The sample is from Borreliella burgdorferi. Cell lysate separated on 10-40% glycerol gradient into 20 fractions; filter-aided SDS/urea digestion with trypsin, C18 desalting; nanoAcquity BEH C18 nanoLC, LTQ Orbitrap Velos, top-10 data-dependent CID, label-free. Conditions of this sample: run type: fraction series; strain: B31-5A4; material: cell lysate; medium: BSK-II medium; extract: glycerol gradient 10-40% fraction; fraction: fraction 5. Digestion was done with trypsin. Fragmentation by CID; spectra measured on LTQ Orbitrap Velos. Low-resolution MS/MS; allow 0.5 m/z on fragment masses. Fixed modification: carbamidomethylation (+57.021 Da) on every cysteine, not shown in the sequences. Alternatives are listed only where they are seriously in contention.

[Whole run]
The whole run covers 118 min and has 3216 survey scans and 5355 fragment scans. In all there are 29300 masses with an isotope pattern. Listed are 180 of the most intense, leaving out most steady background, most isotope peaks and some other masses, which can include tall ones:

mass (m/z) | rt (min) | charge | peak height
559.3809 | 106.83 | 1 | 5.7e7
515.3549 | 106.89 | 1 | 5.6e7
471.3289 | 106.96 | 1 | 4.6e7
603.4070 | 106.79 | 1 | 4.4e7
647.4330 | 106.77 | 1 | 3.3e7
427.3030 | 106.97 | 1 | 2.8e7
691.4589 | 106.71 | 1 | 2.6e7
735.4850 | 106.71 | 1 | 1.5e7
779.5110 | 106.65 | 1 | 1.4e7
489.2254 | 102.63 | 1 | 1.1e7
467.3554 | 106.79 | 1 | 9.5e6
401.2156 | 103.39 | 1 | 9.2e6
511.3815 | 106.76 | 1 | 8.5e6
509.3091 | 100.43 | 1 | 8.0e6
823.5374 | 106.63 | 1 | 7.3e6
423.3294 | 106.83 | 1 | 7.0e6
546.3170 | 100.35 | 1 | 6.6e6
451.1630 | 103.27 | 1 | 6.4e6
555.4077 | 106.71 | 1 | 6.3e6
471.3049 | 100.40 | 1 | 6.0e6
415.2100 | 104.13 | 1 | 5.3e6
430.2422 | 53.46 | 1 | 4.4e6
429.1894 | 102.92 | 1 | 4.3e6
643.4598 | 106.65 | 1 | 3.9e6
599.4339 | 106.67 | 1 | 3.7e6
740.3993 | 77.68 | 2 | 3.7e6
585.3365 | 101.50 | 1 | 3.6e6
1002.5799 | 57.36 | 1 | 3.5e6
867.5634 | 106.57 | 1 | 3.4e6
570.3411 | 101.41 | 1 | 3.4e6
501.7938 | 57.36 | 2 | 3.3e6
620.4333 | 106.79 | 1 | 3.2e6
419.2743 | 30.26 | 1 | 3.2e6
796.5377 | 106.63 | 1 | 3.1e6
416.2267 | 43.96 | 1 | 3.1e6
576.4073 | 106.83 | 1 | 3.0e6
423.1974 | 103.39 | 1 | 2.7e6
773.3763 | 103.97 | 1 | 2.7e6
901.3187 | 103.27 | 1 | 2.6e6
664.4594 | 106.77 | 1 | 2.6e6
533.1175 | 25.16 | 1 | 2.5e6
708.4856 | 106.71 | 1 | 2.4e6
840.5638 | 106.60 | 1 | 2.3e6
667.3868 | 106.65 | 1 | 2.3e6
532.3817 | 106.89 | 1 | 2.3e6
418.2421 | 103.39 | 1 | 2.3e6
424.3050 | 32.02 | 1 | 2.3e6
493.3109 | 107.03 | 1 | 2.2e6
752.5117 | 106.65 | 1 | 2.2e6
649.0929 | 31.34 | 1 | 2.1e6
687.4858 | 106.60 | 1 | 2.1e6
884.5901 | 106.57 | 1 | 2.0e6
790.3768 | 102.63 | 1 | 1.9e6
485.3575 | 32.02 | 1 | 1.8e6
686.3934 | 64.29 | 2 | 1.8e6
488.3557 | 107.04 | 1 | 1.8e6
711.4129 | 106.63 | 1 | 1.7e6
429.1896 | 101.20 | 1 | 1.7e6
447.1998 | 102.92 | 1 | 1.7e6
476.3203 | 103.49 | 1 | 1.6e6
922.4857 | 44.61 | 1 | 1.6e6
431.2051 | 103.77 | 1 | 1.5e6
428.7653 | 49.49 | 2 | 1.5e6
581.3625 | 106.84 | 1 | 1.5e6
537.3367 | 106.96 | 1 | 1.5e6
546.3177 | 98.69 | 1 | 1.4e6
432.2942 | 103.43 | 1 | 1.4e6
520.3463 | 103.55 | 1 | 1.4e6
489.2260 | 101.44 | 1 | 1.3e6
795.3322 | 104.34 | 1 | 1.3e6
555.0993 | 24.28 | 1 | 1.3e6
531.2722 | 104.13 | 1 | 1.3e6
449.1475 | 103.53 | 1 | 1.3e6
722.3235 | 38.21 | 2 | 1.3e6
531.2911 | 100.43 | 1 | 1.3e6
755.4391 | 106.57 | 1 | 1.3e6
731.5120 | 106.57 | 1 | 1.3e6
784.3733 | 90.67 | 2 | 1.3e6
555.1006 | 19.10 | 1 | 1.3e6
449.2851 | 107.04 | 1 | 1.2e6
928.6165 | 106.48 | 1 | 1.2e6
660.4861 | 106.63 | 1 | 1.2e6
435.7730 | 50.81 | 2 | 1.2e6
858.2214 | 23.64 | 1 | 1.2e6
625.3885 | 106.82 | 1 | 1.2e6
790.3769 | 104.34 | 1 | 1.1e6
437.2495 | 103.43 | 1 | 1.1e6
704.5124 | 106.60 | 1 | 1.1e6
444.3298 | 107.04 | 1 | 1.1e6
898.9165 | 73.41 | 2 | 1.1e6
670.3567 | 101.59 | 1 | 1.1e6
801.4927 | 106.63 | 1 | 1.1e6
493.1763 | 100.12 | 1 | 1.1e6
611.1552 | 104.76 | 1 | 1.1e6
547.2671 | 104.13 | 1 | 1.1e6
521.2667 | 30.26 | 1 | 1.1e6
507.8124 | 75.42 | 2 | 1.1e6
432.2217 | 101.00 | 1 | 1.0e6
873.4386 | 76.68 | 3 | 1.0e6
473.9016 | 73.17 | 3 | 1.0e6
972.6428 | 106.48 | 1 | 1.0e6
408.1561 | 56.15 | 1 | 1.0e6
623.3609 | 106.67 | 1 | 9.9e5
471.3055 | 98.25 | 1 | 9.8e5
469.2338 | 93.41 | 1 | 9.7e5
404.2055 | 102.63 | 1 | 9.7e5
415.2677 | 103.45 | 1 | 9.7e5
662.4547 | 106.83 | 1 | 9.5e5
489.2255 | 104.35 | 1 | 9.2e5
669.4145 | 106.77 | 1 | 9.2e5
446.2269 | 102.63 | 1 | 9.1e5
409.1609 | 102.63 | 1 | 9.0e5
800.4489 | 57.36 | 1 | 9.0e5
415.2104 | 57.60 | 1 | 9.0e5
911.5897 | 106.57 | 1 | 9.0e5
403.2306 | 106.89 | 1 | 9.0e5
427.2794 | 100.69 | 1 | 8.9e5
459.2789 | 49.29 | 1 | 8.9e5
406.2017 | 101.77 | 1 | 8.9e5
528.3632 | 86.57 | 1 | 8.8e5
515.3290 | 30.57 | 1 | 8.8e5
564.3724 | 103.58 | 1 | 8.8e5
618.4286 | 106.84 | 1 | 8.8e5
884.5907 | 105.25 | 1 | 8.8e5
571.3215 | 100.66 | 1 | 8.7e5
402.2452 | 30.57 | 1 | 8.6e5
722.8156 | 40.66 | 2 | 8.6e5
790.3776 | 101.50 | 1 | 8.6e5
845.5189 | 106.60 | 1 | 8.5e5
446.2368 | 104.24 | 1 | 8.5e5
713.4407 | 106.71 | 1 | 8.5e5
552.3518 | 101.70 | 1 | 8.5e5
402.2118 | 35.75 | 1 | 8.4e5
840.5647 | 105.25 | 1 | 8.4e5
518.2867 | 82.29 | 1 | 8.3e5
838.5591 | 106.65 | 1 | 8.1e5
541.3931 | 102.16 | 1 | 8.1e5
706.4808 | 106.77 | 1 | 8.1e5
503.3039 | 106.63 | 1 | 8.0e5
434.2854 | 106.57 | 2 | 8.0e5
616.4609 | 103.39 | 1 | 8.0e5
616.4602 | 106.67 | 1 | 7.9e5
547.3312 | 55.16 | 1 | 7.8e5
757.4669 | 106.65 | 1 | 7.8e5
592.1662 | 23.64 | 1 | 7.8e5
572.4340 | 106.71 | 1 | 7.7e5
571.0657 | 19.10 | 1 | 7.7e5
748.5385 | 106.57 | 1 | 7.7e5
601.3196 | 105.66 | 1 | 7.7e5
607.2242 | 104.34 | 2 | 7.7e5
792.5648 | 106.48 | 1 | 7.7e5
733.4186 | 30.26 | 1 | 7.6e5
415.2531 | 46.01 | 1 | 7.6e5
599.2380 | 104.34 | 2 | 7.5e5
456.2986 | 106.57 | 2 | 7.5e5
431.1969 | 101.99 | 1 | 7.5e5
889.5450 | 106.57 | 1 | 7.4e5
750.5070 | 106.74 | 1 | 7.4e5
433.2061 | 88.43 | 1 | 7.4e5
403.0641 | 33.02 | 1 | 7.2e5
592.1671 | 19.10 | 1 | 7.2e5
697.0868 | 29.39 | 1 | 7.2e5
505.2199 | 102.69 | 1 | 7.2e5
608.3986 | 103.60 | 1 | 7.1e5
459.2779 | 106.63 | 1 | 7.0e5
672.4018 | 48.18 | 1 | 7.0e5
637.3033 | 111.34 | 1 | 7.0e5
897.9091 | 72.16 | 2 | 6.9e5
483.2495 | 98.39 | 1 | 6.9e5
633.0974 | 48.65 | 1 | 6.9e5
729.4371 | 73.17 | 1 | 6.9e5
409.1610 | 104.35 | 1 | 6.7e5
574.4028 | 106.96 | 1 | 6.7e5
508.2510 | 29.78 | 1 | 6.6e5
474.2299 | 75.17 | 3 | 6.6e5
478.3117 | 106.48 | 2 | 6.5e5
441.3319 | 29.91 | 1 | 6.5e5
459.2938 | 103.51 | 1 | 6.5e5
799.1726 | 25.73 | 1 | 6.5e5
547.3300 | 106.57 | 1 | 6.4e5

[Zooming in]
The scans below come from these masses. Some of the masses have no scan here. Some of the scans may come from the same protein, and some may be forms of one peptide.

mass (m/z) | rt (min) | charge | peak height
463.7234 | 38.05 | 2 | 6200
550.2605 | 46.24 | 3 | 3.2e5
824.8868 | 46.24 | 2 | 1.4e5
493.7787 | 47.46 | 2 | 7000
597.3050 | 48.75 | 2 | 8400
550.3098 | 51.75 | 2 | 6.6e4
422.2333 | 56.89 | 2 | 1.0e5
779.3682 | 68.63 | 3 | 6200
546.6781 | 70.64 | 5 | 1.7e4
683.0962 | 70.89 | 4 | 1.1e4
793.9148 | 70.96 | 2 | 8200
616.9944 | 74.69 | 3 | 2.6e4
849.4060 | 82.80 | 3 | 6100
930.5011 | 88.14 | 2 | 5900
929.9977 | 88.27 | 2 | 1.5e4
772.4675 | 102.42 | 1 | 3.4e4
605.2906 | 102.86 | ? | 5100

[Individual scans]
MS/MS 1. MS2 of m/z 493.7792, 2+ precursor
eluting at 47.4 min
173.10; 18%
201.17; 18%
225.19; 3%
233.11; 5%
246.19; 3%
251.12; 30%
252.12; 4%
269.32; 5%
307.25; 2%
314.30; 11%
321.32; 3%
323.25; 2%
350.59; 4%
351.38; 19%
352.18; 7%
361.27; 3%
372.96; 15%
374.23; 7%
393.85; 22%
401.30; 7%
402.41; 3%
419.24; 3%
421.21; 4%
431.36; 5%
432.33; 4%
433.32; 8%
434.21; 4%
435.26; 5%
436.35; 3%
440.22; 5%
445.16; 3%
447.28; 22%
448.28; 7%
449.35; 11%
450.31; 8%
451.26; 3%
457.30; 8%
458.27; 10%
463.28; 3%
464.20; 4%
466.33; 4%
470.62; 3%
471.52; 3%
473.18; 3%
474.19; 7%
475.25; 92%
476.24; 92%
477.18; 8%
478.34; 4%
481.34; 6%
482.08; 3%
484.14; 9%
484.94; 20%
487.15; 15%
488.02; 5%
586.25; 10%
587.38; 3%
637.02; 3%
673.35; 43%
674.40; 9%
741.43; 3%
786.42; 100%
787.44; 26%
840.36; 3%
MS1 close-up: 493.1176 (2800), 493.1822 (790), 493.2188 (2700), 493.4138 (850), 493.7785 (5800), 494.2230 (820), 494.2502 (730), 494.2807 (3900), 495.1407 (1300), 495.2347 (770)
Explained peaks:
ion	m/z
a2	173.10
b2	201.17
y2	246.19
b3	314.30
y3	361.27
y7++	393.85
b4	401.30
b4 isotope	402.41
p-H2O++	484.94
y5	586.25
y5 isotope	587.38
y6	673.35
y6 isotope	674.40
b7	741.43
y7	786.42
y7 isotope	787.44
b8	840.36
Matches:
  SIISPQDVK, 0.99
From: Elongation factor Ts (tsf, O51148)

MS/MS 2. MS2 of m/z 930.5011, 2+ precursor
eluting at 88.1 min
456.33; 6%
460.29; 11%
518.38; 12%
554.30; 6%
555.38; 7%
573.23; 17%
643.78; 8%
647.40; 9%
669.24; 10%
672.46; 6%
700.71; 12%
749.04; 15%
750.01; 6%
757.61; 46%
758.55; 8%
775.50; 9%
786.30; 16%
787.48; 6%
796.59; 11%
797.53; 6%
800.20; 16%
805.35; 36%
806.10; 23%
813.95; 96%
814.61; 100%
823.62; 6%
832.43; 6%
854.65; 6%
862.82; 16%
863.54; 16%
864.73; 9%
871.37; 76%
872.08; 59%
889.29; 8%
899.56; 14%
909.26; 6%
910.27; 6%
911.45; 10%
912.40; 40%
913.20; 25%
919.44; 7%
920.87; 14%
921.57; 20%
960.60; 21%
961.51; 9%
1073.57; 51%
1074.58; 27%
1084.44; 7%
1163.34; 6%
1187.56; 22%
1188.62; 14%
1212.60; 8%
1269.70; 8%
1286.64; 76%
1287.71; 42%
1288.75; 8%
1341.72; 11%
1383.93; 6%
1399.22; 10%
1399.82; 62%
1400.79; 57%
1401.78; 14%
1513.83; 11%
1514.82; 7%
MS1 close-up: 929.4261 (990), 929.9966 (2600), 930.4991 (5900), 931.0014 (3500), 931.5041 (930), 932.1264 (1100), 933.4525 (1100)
Explained peaks:
ion	m/z
y4	460.29
b4	518.38
y5-H2O	555.38
y5	573.23
b11++	643.78
b5	647.40
y6	672.46
b13++	757.61
b6	775.50
y7	786.30
y7 isotope	787.48
b14++	813.95
b7-H2O or b15++	871.37
b7	889.29
y8	899.56
p-H2O++	920.87
b8	960.60
b8 isotope	961.51
b9	1073.57
b9 isotope	1074.58
y10	1084.44
b10	1187.56
b10 isotope	1188.62
y11	1212.60
b11-NH3	1269.70
b11	1286.64
b11 isotope	1287.71
y12	1341.72
b12	1399.82
b12 isotope	1400.79
b13	1513.83
b13 isotope	1514.82
Matches:
  KEFIEQNALNVINLDV as its M+1 isotope, 0.99
From: DNA gyrase subunit B (gyrB, P33769)

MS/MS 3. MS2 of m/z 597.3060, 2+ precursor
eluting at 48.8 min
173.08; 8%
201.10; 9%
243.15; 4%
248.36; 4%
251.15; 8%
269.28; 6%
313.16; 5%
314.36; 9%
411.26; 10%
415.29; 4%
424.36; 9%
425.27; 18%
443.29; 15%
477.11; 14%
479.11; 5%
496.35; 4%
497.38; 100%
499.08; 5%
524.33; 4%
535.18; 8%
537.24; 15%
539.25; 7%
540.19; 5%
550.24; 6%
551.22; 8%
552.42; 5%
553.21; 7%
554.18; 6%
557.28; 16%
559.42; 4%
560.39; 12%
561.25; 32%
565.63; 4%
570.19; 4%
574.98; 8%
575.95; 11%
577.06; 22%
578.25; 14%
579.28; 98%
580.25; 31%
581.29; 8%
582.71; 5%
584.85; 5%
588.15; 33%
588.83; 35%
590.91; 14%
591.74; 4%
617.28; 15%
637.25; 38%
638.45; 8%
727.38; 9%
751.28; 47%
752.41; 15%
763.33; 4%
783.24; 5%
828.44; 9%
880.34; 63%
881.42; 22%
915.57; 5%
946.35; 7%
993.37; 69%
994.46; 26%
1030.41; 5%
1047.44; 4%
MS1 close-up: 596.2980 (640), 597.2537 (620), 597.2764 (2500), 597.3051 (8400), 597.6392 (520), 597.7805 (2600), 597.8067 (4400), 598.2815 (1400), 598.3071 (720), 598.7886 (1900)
Explained peaks:
ion	m/z
a2	173.08
b2	201.10
y3	411.26
a4	415.29
b4-H2O	425.27
b4	443.29
y8++	497.38
b5-H2O	539.25
b5	557.28
p-H2O++	588.15
y5	637.25
y5 isotope	638.45
y6	751.28
y6 isotope	752.41
b7	783.24
y7	880.34
y7 isotope	881.42
b8	946.35
y8	993.37
y8 isotope	994.46
b9-NH3	1030.41
b9	1047.44
Matches:
  SLIENPEYTK, 0.99
From: Putative outer membrane protein BBA52 (BB_A52, Q44845)

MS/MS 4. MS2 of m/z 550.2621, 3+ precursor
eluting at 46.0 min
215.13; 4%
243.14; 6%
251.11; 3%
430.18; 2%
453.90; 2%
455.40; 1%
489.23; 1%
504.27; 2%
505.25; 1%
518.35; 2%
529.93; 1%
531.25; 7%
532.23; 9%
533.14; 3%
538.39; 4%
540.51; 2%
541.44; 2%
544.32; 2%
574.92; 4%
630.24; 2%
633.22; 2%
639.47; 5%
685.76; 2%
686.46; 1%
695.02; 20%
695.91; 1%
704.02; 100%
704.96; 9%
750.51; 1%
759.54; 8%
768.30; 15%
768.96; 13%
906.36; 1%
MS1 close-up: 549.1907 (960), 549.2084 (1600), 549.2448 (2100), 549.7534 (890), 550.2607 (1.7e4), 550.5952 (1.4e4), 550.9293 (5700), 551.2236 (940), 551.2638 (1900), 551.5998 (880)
Explained peaks:
ion	m/z
a2	215.13
b2	243.14
b4++	251.11
y10++	574.92
y5	633.22
y11++	639.47
y12-H2O++	695.02
y12++	704.02
y13-H2O++	759.54
y13++	768.30
Matches:
  IEEELETTAEYHGK, 0.99
From: Enolase (eno, O51312)

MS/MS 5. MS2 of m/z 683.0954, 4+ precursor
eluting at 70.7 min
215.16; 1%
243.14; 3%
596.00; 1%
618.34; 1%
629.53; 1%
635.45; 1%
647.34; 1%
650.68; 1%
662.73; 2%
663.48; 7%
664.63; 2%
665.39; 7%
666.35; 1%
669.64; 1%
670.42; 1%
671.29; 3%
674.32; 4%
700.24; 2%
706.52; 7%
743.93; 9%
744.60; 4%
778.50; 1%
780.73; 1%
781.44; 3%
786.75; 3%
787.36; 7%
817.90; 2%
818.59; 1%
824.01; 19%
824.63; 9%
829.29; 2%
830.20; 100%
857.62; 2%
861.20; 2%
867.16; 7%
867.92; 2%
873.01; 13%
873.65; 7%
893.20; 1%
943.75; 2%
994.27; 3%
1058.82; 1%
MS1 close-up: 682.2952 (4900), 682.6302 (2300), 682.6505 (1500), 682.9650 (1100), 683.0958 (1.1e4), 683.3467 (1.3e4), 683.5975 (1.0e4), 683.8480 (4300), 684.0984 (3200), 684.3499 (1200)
Explained peaks:
ion	m/z
b2	243.14
y19+++	743.93
y20+++	786.75
y21-H2O+++	824.01
y21+++	830.20
y22+++	873.01
y17++	994.27
Matches:
  IEEELETTAEYHGKSVFYSIKQK, 0.90
From: Enolase (eno, O51312)

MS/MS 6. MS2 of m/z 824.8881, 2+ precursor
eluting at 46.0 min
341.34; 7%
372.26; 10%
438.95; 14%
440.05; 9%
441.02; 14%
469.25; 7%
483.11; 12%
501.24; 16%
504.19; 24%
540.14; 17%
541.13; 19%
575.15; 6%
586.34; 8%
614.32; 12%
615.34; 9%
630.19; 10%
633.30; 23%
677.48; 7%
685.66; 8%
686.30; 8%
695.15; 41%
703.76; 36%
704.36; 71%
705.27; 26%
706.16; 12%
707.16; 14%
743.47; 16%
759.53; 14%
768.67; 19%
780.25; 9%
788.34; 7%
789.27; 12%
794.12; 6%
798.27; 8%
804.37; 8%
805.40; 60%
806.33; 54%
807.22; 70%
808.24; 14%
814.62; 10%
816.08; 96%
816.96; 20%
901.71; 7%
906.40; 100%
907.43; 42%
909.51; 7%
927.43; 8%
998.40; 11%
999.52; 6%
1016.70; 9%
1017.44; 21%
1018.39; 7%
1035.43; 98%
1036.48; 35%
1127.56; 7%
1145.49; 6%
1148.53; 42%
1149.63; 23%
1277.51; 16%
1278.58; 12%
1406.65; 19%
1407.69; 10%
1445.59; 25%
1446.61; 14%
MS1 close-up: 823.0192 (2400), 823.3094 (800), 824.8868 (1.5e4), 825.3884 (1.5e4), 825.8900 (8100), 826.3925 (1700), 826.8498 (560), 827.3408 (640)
Same neutral mass as scan 4, in a different charge state and at about the same time. Recurring here: that scan's y5, y12++ and y13++.
Explained peaks:
ion	m/z
y3	341.34
b3	372.26
b4-H2O	483.11
b4	501.24
y4	504.19
a5	586.34
b5	614.32
y5	633.30
y6-H2O	686.30
y12++	703.76
y6	704.36
y6 isotope	705.27
y13++	768.67
y7-NH3	788.34
y7	805.40
p-H2O++	816.08
y8	906.40
y8 isotope	907.43
b8-H2O	927.43
b9-H2O	998.40
b9-H2O isotope	999.52
y9-H2O	1017.44
y9	1035.43
y9 isotope	1036.48
b10-H2O	1127.56
b10	1145.49
y10	1148.53
y10 isotope	1149.63
y11	1277.51
y11 isotope	1278.58
y12	1406.65
y12 isotope	1407.69
b12	1445.59
b12 isotope	1446.61
Matches:
  IEEELETTAEYHGK, 0.99
From: Enolase (eno, O51312)

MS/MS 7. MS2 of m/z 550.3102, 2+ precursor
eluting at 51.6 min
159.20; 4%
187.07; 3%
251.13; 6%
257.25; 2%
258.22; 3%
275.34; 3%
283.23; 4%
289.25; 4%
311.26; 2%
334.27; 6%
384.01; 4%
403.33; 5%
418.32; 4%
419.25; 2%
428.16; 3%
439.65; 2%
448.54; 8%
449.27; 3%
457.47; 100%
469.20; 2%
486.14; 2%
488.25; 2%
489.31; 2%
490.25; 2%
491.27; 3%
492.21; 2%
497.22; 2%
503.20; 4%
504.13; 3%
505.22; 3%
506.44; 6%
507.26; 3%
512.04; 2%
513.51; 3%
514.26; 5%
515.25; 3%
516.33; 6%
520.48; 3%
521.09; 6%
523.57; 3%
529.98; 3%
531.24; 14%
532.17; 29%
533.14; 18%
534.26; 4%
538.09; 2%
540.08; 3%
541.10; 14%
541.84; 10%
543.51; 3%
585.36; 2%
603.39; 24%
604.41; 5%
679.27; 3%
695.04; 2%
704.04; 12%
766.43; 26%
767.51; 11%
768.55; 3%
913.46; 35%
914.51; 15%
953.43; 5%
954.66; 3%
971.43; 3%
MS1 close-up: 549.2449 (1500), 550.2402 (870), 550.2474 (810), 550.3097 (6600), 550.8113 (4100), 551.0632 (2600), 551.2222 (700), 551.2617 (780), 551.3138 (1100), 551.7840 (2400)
Explained peaks:
ion	m/z
a2	159.20
b2	187.07
y2-H2O	257.25
y2-NH3	258.22
b3	334.27
y3	403.33
y7-H2O++	448.54
y7++	457.47
a4	469.20
b4	497.22
y4	516.33
p-H2O++	541.10
y5-H2O	585.36
y5	603.39
y5 isotope	604.41
b6-H2O	679.27
y6	766.43
y6 isotope	767.51
y7	913.46
y7 isotope	914.51
b8	953.43
Matches:
  SVFYSIKQK, 0.99
From: Enolase (eno, O51312)

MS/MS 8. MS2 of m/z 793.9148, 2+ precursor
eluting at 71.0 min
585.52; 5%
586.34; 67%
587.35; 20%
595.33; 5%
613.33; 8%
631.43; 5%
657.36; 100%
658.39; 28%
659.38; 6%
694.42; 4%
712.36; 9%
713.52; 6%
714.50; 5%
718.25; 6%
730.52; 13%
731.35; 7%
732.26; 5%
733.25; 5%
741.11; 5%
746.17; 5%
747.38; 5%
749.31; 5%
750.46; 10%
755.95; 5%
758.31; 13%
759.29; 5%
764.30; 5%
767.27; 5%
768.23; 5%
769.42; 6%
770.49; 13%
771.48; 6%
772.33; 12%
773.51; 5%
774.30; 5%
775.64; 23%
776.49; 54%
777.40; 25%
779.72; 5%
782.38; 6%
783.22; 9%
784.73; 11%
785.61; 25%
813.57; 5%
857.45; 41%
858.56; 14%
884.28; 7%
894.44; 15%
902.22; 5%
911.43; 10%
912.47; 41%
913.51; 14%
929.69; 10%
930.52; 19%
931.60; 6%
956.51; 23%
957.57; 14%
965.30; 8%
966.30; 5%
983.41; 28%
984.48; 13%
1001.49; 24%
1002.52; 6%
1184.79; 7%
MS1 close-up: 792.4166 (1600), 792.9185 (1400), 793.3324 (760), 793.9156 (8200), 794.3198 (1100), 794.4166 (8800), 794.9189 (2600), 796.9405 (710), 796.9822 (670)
Explained peaks:
ion	m/z
y5	586.34
y5 isotope	587.35
b6-H2O	613.33
b6	631.43
y6	657.36
y6 isotope	658.39
b7-H2O	712.36
y14++	750.46
y7	770.49
y7 isotope	771.48
y8	857.45
y8 isotope	858.56
b9-H2O	912.47
b9-H2O isotope	913.51
b9	930.52
b9 isotope	931.60
y9	956.51
y9 isotope	957.57
b10	1001.49
b10 isotope	1002.52
Matches:
  SESVDIVSIAPDNLK, 0.99
From: Uncharacterized protein (BB_0749, O51690)

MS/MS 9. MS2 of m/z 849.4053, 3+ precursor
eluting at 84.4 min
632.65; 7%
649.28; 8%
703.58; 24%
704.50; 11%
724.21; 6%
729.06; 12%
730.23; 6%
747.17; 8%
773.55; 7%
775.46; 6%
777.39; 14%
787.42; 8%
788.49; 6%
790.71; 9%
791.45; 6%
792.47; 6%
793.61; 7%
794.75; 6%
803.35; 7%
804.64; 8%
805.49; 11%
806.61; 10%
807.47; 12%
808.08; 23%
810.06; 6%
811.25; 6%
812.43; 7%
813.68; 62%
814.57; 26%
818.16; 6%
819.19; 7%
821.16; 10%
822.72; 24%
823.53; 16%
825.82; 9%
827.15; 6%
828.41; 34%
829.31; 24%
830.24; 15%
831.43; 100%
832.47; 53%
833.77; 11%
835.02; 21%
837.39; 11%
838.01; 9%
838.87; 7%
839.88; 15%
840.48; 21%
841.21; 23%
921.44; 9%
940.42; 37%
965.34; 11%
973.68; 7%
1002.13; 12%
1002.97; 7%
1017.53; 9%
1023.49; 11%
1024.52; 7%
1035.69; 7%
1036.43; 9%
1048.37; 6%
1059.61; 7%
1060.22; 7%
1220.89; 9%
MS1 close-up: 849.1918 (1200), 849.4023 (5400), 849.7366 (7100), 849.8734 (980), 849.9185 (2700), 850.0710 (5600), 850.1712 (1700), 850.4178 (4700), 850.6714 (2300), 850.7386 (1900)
Explained peaks: -
Matches: unknown

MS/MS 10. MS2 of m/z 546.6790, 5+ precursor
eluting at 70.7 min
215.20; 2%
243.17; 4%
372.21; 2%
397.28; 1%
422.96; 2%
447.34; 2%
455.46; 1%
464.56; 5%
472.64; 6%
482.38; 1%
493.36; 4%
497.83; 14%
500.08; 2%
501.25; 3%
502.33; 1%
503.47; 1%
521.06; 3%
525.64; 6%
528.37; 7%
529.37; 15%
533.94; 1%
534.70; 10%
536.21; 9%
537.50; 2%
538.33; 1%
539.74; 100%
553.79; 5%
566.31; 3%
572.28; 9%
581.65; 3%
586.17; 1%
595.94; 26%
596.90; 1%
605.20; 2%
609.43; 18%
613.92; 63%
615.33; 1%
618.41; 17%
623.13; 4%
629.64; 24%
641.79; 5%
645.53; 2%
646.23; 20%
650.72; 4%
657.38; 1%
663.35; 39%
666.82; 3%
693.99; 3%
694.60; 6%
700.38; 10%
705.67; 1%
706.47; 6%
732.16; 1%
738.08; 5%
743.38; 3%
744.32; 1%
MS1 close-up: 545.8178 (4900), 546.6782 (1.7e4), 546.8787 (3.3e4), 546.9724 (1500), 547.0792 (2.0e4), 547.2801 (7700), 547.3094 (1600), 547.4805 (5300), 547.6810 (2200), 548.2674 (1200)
Explained peaks:
ion	m/z
b2	243.17
b3	372.21
b4	501.25
b4 isotope	502.33
y13+++	529.37
y14+++	572.28
y15+++	595.94
y16+++	629.64
b11-H2O++ or b11-NH3++	646.23
y17+++	663.35
b6	743.38
b6 isotope	744.32
Matches:
  IEEELETTAEYHGKSVFYSIKQK, 0.90
From: Enolase (eno, O51312)

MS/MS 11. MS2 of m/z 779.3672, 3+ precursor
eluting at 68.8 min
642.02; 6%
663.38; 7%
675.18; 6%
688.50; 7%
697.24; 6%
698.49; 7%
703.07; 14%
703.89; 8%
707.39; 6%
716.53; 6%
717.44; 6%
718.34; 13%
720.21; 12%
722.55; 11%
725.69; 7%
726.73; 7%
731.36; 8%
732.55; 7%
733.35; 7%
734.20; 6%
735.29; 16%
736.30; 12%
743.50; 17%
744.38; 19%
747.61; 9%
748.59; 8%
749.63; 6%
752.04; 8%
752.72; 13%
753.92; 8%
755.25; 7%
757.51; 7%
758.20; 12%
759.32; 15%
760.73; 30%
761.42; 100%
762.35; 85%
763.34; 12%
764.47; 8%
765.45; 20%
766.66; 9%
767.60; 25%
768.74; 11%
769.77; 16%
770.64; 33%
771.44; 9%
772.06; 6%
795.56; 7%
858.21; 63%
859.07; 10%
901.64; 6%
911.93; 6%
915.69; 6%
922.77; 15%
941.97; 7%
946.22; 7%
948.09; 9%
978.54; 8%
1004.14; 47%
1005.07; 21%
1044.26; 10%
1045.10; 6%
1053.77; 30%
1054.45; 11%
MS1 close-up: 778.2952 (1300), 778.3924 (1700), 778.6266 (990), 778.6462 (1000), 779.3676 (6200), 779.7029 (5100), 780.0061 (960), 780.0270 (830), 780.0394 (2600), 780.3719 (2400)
Explained peaks: -
Matches: not identified

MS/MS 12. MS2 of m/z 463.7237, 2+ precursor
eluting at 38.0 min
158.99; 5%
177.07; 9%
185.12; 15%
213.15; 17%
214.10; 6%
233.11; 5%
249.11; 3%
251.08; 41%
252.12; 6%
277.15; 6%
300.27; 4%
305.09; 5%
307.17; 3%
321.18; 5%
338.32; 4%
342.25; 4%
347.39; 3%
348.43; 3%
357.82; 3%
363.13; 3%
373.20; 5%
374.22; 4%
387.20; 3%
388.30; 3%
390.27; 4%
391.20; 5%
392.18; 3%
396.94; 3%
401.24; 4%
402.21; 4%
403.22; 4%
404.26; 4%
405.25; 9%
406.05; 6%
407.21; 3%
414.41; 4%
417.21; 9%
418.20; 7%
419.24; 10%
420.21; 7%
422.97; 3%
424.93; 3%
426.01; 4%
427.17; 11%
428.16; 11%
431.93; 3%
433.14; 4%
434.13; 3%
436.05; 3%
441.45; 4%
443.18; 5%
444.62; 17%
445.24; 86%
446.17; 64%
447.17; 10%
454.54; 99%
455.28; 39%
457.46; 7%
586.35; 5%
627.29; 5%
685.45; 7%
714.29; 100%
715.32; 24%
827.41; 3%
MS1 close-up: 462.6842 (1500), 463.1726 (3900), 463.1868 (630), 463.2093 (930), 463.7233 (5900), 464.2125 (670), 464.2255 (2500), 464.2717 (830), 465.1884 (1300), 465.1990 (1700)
Explained peaks:
ion	m/z
a2	185.12
b2	213.15
b3	300.27
y2-NH3	321.18
y2	338.32
y6-H2O++	405.25
p-H2O++	454.54
y4	627.29
y5	714.29
y5 isotope	715.32
y6	827.41
Matches:
  VLSCQ(+0.98)YR, 0.90
From: Large ribosomal subunit protein bL25 (rplY, O51727)

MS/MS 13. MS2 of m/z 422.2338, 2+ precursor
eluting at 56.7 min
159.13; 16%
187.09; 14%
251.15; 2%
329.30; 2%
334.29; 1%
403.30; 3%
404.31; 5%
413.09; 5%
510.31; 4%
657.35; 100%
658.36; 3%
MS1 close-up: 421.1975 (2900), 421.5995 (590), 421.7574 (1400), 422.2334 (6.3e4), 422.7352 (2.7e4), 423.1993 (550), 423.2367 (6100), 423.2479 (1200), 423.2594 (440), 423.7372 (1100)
Compared with scan 7, this peptide measures about 256.15 Da lighter. Shared peaks include that scan's b2 and b3. Shifted by that mass: scan 7's y6 to 510.31 (y4 here), y7 to 657.35 (y5 here).
Explained peaks:
ion	m/z
a2	159.13
b2	187.09
y3-H2O	329.30
b3	334.29
p-H2O++	413.09
y4	510.31
y5	657.35
y5 isotope	658.36
Matches:
  SVFYSIK, 0.90
From: Enolase (eno, O51312)

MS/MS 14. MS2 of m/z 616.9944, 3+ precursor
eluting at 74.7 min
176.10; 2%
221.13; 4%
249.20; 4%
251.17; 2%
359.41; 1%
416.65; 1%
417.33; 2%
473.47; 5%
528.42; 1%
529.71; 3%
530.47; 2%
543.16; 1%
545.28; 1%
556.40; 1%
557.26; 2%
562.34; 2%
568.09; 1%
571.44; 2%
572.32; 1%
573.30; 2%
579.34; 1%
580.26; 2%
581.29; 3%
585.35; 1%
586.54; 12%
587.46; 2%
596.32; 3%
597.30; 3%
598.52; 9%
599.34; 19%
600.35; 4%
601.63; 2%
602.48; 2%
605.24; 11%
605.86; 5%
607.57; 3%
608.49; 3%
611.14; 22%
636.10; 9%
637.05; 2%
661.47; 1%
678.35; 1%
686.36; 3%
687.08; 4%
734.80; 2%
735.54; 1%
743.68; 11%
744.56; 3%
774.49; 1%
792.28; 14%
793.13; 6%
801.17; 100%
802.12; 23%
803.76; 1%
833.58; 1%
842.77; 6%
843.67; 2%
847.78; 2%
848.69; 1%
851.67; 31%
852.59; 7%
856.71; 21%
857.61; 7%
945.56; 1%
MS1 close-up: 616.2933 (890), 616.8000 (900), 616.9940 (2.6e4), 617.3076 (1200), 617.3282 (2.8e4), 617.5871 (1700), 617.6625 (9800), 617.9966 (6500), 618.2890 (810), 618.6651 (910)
Explained peaks:
ion	m/z
a2	221.13
b2	249.20
y8++	473.47
y9++	529.71
y10++	586.54
y5	602.48
p-H2O+++	611.14
y11++	636.10
y12++	686.36
y13++	743.68
y14-H2O++ or y14-NH3++	792.28
y14++	801.17
y15++	851.67
Matches:
  FTDNTVLILDDGKLER, 0.99
From: Large ribosomal subunit protein bL25 (rplY, O51727)

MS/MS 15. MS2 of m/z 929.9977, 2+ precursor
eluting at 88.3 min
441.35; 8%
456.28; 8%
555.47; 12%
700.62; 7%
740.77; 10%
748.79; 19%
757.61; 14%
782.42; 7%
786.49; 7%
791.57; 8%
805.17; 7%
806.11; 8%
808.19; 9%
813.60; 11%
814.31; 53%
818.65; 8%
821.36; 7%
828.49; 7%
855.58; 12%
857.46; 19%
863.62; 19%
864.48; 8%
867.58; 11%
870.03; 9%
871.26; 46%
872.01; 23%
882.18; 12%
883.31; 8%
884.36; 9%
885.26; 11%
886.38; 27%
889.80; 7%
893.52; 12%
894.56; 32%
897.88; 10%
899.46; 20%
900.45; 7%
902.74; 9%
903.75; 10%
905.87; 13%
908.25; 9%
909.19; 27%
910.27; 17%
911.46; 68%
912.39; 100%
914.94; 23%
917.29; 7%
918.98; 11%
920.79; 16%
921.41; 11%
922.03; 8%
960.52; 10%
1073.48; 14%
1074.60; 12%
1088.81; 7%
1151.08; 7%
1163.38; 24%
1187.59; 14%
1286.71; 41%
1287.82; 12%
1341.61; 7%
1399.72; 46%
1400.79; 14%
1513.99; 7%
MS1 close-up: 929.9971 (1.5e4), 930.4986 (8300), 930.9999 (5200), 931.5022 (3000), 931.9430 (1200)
Explained peaks:
ion	m/z
b13++	757.61
y7	786.49
b14++	814.31
b7-H2O or b15++	871.26
y8	899.46
y8 isotope	900.45
p-H2O++	920.79
b8	960.52
b9	1073.48
b10	1187.59
b11	1286.71
b11 isotope	1287.82
y12	1341.61
b12	1399.72
b12 isotope	1400.79
Matches:
  KEFIEQNALNVINLDV, 0.98
From: DNA gyrase subunit B (gyrB, P33769)

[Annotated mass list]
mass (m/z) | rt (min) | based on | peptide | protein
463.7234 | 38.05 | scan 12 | VLSCQ(+0.98)YR | rplY
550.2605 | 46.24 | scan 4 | IEEELETTAEYHGK | eno
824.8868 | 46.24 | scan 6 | IEEELETTAEYHGK | eno
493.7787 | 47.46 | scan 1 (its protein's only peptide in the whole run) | SIISPQDVK | tsf (rests on one peptide)
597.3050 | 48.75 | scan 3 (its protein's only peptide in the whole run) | SLIENPEYTK | BB_A52 (rests on one peptide)
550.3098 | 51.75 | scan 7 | SVFYSIKQK | eno
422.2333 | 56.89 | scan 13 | SVFYSIK | eno
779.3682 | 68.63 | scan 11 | unlabelled | -
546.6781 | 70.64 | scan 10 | IEEELETTAEYHGKSVFYSIKQK | eno
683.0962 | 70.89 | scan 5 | IEEELETTAEYHGKSVFYSIKQK | eno
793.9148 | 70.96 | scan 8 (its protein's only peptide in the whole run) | SESVDIVSIAPDNLK | Uncharacterized protein (O51690) (rests on one peptide)
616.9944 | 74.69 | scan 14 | FTDNTVLILDDGKLER | rplY
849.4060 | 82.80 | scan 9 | unlabelled | -
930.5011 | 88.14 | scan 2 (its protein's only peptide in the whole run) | KEFIEQNALNVINLDV as its M+1 isotope | gyrB (rests on one peptide)
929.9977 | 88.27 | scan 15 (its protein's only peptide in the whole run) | KEFIEQNALNVINLDV | gyrB (rests on one peptide)
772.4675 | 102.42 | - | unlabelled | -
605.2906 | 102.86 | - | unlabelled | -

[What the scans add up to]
- Scans 4, 5, 6, 7, 10 and 13: 4 peptides of Enolase (eno, O51312). These scans cover residues 411-433 of its 433 residues.
- Scans 12 and 14: 2 peptides of Large ribosomal subunit protein bL25 (rplY, O51727). These scans cover residues 6-12 and 57-72 of its 182 residues.